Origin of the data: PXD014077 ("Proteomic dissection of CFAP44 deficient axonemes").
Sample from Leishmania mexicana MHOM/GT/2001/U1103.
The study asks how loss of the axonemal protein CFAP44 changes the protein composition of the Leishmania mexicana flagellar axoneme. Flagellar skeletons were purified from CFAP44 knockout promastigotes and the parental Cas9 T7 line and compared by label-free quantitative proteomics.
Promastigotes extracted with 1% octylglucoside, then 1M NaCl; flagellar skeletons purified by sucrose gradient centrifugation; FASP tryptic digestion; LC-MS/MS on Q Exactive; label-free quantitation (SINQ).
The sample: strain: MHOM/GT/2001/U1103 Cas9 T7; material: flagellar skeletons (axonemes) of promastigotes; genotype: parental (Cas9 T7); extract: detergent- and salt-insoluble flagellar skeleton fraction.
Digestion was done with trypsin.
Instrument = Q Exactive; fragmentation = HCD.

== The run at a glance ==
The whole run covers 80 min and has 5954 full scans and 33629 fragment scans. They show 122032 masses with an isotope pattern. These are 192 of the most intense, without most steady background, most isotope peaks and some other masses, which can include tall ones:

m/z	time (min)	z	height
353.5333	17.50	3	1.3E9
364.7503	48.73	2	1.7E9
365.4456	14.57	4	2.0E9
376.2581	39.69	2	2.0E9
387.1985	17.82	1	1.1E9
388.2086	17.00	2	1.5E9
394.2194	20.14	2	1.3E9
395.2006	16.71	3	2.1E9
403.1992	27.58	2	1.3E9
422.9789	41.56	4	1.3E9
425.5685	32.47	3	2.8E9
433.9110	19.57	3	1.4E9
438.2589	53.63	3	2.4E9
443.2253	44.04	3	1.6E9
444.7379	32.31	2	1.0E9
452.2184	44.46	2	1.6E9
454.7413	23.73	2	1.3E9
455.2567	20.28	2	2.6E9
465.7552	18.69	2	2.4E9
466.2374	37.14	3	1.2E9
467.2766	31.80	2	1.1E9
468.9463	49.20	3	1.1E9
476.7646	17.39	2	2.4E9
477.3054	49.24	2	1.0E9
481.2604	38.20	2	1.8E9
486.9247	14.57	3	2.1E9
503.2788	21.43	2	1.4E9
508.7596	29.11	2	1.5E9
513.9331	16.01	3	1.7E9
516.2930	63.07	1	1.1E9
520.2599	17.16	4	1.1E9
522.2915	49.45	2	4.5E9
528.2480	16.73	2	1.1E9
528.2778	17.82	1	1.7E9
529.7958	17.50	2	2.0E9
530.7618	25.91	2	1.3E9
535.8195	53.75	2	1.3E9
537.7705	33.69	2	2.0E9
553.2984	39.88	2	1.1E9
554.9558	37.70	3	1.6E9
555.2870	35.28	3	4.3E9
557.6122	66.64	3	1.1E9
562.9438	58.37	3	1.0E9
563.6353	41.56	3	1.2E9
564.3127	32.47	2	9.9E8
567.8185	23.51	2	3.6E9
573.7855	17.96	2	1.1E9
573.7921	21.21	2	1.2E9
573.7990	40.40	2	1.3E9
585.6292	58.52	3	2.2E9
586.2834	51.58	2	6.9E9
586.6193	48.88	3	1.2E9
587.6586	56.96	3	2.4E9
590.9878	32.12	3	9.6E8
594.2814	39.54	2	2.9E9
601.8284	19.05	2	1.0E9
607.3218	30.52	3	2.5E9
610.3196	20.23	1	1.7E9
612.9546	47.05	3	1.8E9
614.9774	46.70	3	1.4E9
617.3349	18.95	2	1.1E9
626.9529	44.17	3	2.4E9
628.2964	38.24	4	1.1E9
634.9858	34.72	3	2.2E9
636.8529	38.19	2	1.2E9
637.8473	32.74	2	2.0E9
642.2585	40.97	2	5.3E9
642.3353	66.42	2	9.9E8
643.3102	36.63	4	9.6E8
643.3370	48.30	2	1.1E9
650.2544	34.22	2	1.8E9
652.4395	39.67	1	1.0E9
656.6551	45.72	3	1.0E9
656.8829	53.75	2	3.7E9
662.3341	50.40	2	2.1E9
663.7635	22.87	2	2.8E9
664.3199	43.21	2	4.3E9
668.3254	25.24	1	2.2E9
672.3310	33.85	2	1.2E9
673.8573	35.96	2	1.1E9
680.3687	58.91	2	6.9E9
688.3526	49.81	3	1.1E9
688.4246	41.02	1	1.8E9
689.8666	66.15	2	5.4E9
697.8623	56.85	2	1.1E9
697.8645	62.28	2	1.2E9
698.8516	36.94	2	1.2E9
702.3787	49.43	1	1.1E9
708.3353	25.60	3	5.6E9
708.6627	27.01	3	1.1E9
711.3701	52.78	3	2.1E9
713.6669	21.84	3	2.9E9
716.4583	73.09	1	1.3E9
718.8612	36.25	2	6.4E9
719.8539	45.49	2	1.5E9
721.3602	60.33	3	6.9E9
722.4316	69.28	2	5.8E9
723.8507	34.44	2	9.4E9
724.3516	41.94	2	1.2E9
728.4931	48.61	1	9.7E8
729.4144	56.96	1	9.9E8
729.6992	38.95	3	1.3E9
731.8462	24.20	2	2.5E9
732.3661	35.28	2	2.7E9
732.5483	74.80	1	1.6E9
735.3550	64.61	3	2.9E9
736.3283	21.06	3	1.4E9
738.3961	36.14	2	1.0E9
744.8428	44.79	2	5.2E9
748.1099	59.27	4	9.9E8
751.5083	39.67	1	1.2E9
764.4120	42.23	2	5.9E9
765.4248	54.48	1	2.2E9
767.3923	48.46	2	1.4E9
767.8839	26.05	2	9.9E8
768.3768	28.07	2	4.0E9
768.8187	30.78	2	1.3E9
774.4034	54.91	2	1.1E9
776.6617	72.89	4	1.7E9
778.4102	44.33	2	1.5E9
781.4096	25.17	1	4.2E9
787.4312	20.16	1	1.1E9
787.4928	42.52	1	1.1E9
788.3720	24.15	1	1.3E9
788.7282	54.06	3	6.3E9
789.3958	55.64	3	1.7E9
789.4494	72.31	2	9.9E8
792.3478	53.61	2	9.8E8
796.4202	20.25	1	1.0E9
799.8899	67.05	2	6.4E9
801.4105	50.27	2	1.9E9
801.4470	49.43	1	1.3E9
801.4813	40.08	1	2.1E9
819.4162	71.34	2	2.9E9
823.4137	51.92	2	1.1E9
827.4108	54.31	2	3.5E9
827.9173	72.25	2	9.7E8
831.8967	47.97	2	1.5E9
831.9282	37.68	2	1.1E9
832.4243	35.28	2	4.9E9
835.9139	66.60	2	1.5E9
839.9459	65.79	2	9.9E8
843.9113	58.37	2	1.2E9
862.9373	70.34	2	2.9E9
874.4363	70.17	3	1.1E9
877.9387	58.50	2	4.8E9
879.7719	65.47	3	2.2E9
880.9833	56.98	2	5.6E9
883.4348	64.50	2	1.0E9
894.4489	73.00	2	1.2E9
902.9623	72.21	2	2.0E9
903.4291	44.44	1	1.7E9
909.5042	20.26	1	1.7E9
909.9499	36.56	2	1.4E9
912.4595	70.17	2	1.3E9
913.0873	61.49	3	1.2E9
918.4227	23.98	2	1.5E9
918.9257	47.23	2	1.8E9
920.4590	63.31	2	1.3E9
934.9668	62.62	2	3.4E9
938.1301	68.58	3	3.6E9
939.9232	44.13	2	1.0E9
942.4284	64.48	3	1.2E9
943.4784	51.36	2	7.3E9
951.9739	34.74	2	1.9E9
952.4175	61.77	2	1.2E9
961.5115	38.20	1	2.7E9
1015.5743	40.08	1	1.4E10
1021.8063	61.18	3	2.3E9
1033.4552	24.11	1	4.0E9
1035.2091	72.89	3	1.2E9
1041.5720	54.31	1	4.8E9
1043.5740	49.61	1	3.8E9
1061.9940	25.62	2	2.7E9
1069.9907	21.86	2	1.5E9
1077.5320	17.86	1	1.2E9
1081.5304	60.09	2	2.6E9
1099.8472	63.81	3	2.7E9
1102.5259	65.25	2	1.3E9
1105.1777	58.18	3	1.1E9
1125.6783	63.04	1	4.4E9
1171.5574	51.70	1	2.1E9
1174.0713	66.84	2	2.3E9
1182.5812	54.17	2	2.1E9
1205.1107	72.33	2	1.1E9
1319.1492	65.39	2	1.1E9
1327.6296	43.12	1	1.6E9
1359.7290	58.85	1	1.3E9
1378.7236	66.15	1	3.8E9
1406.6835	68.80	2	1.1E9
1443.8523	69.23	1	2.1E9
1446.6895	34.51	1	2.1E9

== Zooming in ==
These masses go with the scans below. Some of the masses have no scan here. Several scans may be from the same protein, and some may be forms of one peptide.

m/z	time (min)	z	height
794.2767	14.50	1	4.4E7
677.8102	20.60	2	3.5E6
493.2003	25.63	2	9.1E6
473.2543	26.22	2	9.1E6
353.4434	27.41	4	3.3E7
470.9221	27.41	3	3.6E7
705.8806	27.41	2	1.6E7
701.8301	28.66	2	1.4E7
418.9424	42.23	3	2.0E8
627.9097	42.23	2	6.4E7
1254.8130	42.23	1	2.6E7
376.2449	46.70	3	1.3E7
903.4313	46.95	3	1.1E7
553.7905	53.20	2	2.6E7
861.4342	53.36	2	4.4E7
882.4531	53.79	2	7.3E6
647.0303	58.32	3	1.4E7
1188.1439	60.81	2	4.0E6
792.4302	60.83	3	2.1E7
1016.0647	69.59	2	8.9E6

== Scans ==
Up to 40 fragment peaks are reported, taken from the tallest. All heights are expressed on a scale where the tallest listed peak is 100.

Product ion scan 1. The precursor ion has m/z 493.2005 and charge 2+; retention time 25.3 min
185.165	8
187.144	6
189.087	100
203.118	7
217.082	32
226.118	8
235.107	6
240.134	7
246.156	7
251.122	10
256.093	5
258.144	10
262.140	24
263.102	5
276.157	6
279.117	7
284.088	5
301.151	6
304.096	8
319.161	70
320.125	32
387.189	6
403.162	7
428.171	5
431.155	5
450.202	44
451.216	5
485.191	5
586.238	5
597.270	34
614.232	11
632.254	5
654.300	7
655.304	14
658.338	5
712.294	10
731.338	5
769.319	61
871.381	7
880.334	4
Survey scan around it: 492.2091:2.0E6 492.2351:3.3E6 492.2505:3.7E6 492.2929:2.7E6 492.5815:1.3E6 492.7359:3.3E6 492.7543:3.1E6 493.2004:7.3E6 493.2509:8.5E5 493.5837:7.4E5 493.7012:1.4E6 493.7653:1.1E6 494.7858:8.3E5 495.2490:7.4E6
Peak annotations:
262.140	y2
319.161	y3
450.202	y4
597.270	y5
712.294	y6
769.319	y7
217.082	b2
301.151	y3-H2O
256.093	b3-H2O
189.087	a2
235.107	internal DF-CO
251.122	internal FM-CO
263.102	internal DF
279.117	internal FM
304.096	internal MGD
320.125	internal GDF
Candidate peptides:
  SEGDFMGDK (prob. 99%)

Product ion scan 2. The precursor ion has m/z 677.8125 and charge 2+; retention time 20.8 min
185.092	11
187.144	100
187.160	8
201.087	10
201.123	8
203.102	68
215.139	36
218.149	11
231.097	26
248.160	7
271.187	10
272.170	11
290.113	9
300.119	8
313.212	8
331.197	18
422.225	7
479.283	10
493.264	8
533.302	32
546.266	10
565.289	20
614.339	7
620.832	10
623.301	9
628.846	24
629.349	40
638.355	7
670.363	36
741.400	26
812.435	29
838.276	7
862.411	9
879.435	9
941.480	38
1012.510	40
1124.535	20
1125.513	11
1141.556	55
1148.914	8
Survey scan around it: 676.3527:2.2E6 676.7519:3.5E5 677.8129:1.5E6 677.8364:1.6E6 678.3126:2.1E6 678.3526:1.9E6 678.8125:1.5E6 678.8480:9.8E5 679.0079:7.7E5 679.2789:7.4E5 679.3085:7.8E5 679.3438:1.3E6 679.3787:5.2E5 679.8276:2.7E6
Peak annotations:
218.149	y2
623.301	y5
879.435	y7
1124.535	y10
231.097	b2
201.123	y2-NH3
300.119	b3-H2O
203.102	a2
Candidate peptides:
  TESTGQQFEEAK (prob. 50%)
Probable co-eluting peptide: TIEAEAAHGTVTR, charge 2, m/z 678.35; its peaks: b2 215.139, y5 533.302, y6 670.363, y7 741.400, y8 812.435, y9 941.480, y10 1012.510, y11 1141.556

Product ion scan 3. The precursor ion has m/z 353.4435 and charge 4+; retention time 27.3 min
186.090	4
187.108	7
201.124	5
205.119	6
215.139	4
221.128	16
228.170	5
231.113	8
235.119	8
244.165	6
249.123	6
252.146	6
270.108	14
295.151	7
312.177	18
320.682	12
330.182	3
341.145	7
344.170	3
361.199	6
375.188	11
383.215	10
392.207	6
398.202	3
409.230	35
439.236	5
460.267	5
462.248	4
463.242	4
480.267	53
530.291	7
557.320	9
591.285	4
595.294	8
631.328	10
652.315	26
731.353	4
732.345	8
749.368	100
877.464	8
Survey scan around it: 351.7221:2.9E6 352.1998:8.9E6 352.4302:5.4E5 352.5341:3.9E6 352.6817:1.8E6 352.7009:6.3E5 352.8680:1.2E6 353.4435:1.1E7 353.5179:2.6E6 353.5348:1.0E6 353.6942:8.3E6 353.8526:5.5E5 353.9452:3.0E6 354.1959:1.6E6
Peak annotations:
312.177	y2
409.230	y3
205.119	y3++
480.267	y4
595.294	y5
652.315	y6
749.368	y7
375.188	y7++
877.464	y8
439.236	y8++
187.108	b2
295.151	y2-NH3
392.207	y3-NH3
463.242	y4-NH3
731.353	y7-H2O
732.345	y7-NH3
530.291	y10-H2O++
201.124	internal TV
221.128	internal FT-CO
228.170	internal VK
231.113	internal FT-H2O
235.119	internal PH
249.123	internal FT
270.108	internal PGD
341.145	internal PGDA
398.202	internal KPGD
Candidate peptides:
  SVFTVKPGDAPHR (prob. 99%)

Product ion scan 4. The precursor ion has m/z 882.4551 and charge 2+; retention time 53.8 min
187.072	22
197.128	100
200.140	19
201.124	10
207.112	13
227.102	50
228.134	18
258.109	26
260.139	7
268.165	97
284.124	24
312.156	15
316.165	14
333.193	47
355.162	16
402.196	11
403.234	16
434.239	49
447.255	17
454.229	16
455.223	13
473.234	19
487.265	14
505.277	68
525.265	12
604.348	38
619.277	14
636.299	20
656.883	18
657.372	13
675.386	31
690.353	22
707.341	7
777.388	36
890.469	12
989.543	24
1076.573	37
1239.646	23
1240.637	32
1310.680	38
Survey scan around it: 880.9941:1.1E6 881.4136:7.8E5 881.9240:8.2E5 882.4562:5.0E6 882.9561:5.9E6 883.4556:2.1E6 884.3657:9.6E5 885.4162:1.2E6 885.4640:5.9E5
Peak annotations:
333.193	y2
434.239	y3
505.277	y4
604.348	y5
675.386	y6
989.543	y9
1076.573	y10
1239.646	y11
1310.680	y12
258.109	b3
355.162	b4
454.229	b5
525.265	b6
316.165	y2-NH3
487.265	y4-H2O
657.372	y6-H2O
187.072	internal GE
197.128	internal PV
200.140	internal NL-CO
227.102	internal EP
228.134	internal NL
268.165	internal PVA
284.124	internal GEP
402.196	internal SSNL
Candidate peptides:
  AGEPVAYSSNLAVATWK (prob. 99%)

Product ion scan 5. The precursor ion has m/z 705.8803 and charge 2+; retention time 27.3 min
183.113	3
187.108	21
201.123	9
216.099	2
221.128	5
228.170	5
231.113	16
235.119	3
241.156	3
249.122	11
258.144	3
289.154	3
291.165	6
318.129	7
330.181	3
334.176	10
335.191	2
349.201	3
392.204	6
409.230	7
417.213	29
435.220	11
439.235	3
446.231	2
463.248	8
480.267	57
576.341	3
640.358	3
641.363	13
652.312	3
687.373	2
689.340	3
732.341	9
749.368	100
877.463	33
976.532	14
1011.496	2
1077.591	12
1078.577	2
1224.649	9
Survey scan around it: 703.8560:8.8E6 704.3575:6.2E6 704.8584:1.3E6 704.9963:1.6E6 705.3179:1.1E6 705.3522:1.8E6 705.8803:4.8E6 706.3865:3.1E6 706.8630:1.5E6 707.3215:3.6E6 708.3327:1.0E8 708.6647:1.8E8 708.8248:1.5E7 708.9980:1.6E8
Same neutral mass as scan 3, at another charge and at about the same time. Recurring here: scan 3's b2, y3, y4, y6, y7, y8 and y8++.
Peak annotations:
409.230	y3
480.267	y4
652.312	y6
749.368	y7
877.463	y8
439.235	y8++
976.532	y9
1224.649	y11
187.108	b2
334.176	b3
435.220	b4
392.204	y3-NH3
732.341	y7-NH3
417.213	b4-H2O
183.113	internal TV-H2O
201.123	internal TV
221.128	internal FT-CO
228.170	internal VK
231.113	internal FT-H2O
235.119	internal PH
249.122	internal FT
Candidate peptides:
  SVFTVKPGDAPHR (prob. 99%)

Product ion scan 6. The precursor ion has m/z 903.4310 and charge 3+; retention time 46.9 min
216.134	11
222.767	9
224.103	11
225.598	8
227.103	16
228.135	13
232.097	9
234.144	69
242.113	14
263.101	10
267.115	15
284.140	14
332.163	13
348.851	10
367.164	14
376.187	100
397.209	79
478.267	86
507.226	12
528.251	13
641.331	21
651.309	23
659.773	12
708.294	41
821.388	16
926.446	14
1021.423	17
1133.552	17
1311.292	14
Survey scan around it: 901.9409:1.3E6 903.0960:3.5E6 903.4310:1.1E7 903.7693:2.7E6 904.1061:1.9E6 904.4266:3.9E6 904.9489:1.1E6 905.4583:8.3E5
Peak annotations: none made
Candidate peptides: unidentified

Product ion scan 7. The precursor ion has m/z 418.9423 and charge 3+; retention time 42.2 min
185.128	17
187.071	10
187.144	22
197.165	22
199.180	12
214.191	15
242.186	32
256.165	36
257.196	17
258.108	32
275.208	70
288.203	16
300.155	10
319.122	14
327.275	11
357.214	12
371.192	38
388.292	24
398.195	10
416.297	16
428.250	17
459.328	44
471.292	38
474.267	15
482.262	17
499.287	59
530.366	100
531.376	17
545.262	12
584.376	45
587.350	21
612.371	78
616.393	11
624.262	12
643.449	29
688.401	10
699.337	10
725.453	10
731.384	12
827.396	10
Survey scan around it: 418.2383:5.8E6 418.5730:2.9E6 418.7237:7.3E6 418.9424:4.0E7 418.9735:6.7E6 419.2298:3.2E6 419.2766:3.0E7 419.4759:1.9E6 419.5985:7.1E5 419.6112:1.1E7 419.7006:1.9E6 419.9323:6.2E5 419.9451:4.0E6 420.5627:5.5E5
Peak annotations:
275.208	y2
388.292	y3
459.328	y4
530.366	y5
643.449	y6
242.186	b2
357.214	b3
428.250	b4
499.287	b5
612.371	b6
725.453	b7
257.196	y2-H2O
482.262	b5-NH3
214.191	a2
471.292	a5
584.376	a6
185.128	internal AL
187.071	internal DA
256.165	internal AAL
258.108	internal DAA
300.155	internal IDA
371.192	internal IDAA
Candidate peptides:
  KIDAALIAAIKK (prob. 99%)

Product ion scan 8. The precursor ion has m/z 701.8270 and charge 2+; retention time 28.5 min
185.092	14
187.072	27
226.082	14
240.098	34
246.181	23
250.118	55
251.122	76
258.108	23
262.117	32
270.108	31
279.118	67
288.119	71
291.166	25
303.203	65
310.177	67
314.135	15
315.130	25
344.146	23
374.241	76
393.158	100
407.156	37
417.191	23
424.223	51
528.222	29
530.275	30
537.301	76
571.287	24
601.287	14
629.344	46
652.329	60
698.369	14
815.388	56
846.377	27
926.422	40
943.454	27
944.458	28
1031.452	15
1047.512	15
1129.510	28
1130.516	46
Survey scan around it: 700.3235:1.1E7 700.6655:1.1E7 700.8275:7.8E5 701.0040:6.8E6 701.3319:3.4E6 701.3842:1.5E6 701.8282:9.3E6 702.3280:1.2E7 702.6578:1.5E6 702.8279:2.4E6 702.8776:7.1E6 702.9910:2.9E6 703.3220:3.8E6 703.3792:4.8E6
Peak annotations:
246.181	y2
303.203	y3
374.241	y4
537.301	y5
652.329	y6
815.388	y7
943.454	y8
1129.510	y10
926.422	y8-NH3
270.108	internal TGE-H2O
288.119	internal TGE
315.130	internal GEQ
407.156	internal QYD
944.458	y8 isotope
Candidate peptides:
  ATTGEQYDYAGVK (prob. 99%)

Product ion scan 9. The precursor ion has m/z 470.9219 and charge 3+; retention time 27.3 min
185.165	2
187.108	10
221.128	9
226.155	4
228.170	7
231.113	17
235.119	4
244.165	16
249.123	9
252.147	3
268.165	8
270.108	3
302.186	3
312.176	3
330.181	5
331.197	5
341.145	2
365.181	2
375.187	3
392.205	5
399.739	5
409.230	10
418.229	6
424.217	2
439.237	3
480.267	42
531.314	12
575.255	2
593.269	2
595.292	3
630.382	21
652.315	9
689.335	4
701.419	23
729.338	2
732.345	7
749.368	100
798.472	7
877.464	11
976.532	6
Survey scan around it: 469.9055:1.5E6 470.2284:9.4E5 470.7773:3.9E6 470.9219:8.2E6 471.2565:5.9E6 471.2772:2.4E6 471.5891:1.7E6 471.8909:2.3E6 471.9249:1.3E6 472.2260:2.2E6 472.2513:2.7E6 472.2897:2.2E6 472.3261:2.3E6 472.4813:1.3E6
The same neutral mass as scan 3, at another charge and at about the same time. The peaks in common include that scan's y3, y4, y5, y6, y7, y7++, y8 and y8++.
Peak annotations:
312.176	y2
409.230	y3
480.267	y4
595.292	y5
652.315	y6
749.368	y7
375.187	y7++
877.464	y8
439.237	y8++
976.532	y9
187.108	b2
392.205	y3-NH3
732.345	y7-NH3
221.128	internal FT-CO
226.155	internal KP
228.170	internal VK
231.113	internal FT-H2O
235.119	internal PH
249.123	internal FT
270.108	internal PGD
341.145	internal PGDA
575.255	internal PGDAPH
Candidate peptides:
  SVFTVKPGDAPHR (prob. 99%)

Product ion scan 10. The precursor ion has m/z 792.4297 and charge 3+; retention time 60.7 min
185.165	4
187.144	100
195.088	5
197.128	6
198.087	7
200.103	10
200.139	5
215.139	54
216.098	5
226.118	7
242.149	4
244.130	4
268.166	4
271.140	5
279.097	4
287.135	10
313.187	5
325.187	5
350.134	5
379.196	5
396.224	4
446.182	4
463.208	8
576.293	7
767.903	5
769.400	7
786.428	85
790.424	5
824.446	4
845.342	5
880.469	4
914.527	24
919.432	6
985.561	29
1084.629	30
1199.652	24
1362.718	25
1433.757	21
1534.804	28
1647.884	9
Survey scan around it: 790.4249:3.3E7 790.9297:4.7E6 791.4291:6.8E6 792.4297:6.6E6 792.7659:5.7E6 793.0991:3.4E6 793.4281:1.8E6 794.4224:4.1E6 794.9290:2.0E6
Peak annotations:
463.208	y3
576.293	y4
786.428	y6
914.527	y7
985.561	y8
1084.629	y9
1199.652	y10
1362.718	y11
1433.757	y12
1534.804	y13
767.903	y13++
1647.884	y14
824.446	y14++
215.139	b2
446.182	y3-NH3
769.400	y6-NH3
197.128	b2-H2O
187.144	a2
198.087	internal GSA-H2O
200.103	internal AQ
200.139	internal AK
216.098	internal GSA
226.118	internal VGS-H2O
242.149	internal QL
244.130	internal VGS
271.140	internal AAQ
279.097	internal YD
287.135	internal GSAA
313.187	internal AQL
350.134	internal AYD
Candidate peptides:
  TLVGSAAQLTAYDVAKPIIC[+57.0215]QR (prob. 99%)

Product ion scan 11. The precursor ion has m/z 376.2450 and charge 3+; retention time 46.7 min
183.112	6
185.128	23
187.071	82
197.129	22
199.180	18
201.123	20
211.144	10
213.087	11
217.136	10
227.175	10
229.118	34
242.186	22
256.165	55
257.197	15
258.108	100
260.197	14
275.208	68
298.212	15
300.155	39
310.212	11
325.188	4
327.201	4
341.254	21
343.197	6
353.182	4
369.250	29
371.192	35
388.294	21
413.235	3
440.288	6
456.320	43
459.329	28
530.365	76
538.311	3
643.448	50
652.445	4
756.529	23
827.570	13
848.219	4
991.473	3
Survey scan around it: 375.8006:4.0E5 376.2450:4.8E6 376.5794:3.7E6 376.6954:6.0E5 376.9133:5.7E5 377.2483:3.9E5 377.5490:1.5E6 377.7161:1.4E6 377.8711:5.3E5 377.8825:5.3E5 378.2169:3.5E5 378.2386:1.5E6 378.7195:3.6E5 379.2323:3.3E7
Compared with scan 7, this peptide measures about 128.09 Da lighter. Shared peaks include scan 7's y2, y3, y4, y5 and y6. Shifted by that mass: scan 7's b3 to 229.118 (b2 here), b4 to 300.155 (b3 here), b5 to 371.192 (b4 here).
Peak annotations:
275.208	y2
388.294	y3
459.329	y4
530.365	y5
643.448	y6
756.529	y7
827.570	y8
229.118	b2
300.155	b3
371.192	b4
257.197	y2-H2O
353.182	b4-H2O
201.123	a2
343.197	a4
185.128	internal AL
187.071	internal DA
199.180	internal LI-CO
227.175	internal LI
242.186	internal IK
256.165	internal AAL
258.108	internal DAA
298.212	internal ALI
369.250	internal AALI
Candidate peptides:
  IDAALIAAIKK (prob. 99%)

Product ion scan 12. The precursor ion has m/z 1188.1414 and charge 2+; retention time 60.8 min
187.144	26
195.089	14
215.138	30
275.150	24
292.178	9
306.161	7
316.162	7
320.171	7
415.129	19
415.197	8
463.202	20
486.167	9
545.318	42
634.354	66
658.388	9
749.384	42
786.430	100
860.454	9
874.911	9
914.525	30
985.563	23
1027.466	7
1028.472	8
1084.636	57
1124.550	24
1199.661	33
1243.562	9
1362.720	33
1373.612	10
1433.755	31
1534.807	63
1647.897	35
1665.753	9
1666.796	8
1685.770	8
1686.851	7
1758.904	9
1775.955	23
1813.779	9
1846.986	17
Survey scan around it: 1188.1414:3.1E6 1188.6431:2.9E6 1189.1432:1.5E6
The same neutral mass as scan 10, at another charge and at about the same time. Recurring here: that scan's y7, y8, y9, y10, y11, y12, y13 and y14.
Peak annotations:
463.202	y3
786.430	y6
914.525	y7
985.563	y8
1084.636	y9
1199.661	y10
1362.720	y11
1433.755	y12
1534.807	y13
1647.897	y14
1775.955	y15
1846.986	y16
215.138	b2
1758.904	y15-NH3
187.144	a2
Candidate peptides:
  TLVGSAAQLTAYDVAKPIIC[+57.0215]QR (prob. 99%)

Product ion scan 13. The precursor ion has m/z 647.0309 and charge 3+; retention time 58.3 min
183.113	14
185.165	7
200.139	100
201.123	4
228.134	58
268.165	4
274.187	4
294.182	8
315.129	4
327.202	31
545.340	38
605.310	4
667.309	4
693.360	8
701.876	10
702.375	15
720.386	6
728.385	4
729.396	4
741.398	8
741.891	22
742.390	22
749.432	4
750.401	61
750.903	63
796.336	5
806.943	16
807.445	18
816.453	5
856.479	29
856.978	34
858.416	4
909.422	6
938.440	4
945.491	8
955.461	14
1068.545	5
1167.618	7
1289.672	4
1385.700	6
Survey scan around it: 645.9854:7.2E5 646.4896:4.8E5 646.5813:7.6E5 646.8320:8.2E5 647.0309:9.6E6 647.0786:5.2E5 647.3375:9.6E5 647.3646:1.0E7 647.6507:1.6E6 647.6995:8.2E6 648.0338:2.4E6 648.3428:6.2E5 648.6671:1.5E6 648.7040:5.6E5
Peak annotations:
274.187	y2
545.340	y5
816.453	y8
945.491	y9
701.876	y13++
750.401	y14++
806.943	y15++
856.479	y16++
228.134	b2
327.202	b3
693.360	y13-NH3++
741.398	y14-H2O++
741.891	y14-NH3++
200.139	a2
183.113	internal VT-H2O
201.123	internal VT
702.375	y13++ isotope
742.390	y14-NH3++ isotope
750.903	y14++ isotope
807.445	y15++ isotope
856.978	y16++ isotope
Candidate peptides:
  NIVIPPGFREGVDAVTVR (prob. 90%)

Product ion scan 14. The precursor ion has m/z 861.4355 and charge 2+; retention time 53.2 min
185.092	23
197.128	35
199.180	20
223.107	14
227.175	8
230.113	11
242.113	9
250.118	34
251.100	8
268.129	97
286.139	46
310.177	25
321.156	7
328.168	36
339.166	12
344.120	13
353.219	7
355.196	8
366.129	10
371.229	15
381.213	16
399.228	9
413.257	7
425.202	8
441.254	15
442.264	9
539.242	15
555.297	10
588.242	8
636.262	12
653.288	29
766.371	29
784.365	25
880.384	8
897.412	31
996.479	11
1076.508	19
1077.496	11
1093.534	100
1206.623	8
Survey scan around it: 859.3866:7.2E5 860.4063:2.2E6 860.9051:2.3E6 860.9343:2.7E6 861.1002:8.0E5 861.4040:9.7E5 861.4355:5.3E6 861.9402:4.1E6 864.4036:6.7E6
Peak annotations:
310.177	y2
425.202	y3
539.242	y4
653.288	y5
766.371	y6
897.412	y7
996.479	y8
1093.534	y9
1206.623	y10
230.113	b3
636.262	y5-NH3
880.384	y7-NH3
1076.508	y9-NH3
268.129	internal PST-H2O
286.139	internal PST
328.168	internal PVM
344.120	internal NND
441.254	internal LPVM
555.297	internal PVMLN
Candidate peptides:
  SAAPSTLPVMLNNDYK with an M+1 precursor (prob. 99%)

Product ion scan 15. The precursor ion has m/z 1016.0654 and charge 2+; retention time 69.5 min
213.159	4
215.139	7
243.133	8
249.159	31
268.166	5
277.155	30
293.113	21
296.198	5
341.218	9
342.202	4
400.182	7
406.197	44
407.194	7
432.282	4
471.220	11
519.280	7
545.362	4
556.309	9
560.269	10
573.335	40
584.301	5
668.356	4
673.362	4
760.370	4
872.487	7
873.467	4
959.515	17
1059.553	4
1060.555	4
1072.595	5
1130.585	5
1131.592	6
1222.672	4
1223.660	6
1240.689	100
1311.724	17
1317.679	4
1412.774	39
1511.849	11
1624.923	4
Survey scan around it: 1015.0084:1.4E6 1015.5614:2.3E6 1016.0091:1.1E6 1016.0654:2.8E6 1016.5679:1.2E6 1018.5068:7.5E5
Peak annotations:
573.335	y5
872.487	y8
959.515	y9
1072.595	y10
1240.689	y12
1311.724	y13
1412.774	y14
1511.849	y15
1624.923	y16
277.155	b2
406.197	b3
519.280	b4
556.309	y5-NH3
1222.672	y12-H2O
1223.660	y12-NH3
249.159	a2
213.159	internal LV
215.139	internal TL
243.133	internal EL
293.113	internal YE
342.202	internal ELV
Candidate peptides:
  LYELVTAPAISGLEPSTLR with an M+1 precursor (prob. 99%)

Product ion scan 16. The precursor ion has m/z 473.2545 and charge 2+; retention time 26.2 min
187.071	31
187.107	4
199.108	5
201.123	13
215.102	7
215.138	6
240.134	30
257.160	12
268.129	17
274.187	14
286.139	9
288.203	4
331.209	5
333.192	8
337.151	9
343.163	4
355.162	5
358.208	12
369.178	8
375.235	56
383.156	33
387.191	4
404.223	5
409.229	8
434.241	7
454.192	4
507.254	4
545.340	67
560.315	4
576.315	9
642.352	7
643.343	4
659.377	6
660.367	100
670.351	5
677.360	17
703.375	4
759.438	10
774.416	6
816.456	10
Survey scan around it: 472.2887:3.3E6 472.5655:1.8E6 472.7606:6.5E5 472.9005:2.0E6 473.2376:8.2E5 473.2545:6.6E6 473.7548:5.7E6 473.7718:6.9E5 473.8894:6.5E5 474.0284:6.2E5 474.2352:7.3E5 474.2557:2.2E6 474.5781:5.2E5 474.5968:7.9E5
Compared with scan 13, the neutral mass is about 993.58 Da lighter. The peaks in common include scan 13's y2, y5 and y8.
Peak annotations:
274.187	y2
375.235	y3
545.340	y5
660.367	y6
759.438	y7
816.456	y8
187.071	b2
286.139	b3
257.160	y2-NH3
358.208	y3-NH3
642.352	y6-H2O
643.343	y6-NH3
268.129	b3-H2O
383.156	b4-H2O
454.192	b5-H2O
187.107	internal VD-CO
201.123	internal VT
215.102	internal VD
343.163	internal GVDA
Candidate peptides:
  EGVDAVTVR (prob. 99%)

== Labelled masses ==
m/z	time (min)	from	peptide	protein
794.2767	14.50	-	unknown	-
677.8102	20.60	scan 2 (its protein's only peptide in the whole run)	TESTGQQFEEAK (uncertain)	Kinesin (E9ALI6), if the peptide is right (rests on one peptide)
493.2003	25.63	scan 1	SEGDFMGDK	60S ribosomal protein L6 (E9B3Q4)
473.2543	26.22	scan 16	EGVDAVTVR	Elongation of fatty acids protein (E9APR7)
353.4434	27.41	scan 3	SVFTVKPGDAPHR	60S ribosomal protein L6 (E9B3Q4)
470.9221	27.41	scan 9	SVFTVKPGDAPHR	60S ribosomal protein L6 (E9B3Q4)
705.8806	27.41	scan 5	SVFTVKPGDAPHR	60S ribosomal protein L6 (E9B3Q4)
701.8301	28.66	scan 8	ATTGEQYDYAGVK	Mitochondrial carrier protein-like protein (E9B0N4)
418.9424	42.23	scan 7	KIDAALIAAIKK	60S ribosomal protein L6 (E9B3Q4)
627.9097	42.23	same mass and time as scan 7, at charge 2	KIDAALIAAIKK	60S ribosomal protein L6 (E9B3Q4)
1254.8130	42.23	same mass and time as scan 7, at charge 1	KIDAALIAAIKK	60S ribosomal protein L6 (E9B3Q4)
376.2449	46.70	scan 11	IDAALIAAIKK	60S ribosomal protein L6 (E9B3Q4)
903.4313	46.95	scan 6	unknown	-
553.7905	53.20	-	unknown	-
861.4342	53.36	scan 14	SAAPSTLPVMLNNDYK with an M+1 precursor	Elongation of fatty acids protein (E9APR7)
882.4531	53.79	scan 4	AGEPVAYSSNLAVATWK	Mitochondrial carrier protein-like protein (E9B0N4)
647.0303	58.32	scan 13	NIVIPPGFREGVDAVTVR	Elongation of fatty acids protein (E9APR7)
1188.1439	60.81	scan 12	TLVGSAAQLTAYDVAKPIIC[+57.0215]QR	Mitochondrial carrier protein-like protein (E9B0N4)
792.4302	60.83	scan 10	TLVGSAAQLTAYDVAKPIIC[+57.0215]QR	Mitochondrial carrier protein-like protein (E9B0N4)
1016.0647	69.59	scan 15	LYELVTAPAISGLEPSTLR with an M+1 precursor	Elongation of fatty acids protein (E9APR7)

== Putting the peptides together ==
- Scans 1, 3, 5, 7, 9 and 11: 4 peptides of 60S ribosomal protein L6 (LMXM_32_0720, E9B3Q4). These scans cover residues 117-125, 156-167 and 180-192 of its 195 residues.
- Scans 4, 8, 10 and 12: 3 peptides of Mitochondrial carrier protein-like protein (LMXM_29_1050, E9B0N4). These scans cover residues 150-162, 188-209 and 250-266 of its 338 residues.
- Scans 13, 14, 15 and 16: 4 peptides of Elongation of fatty acids protein (LMXM_14_0705, E9APR7). These scans cover residues 84-102, 114-131 and 305-320 of its 323 residues.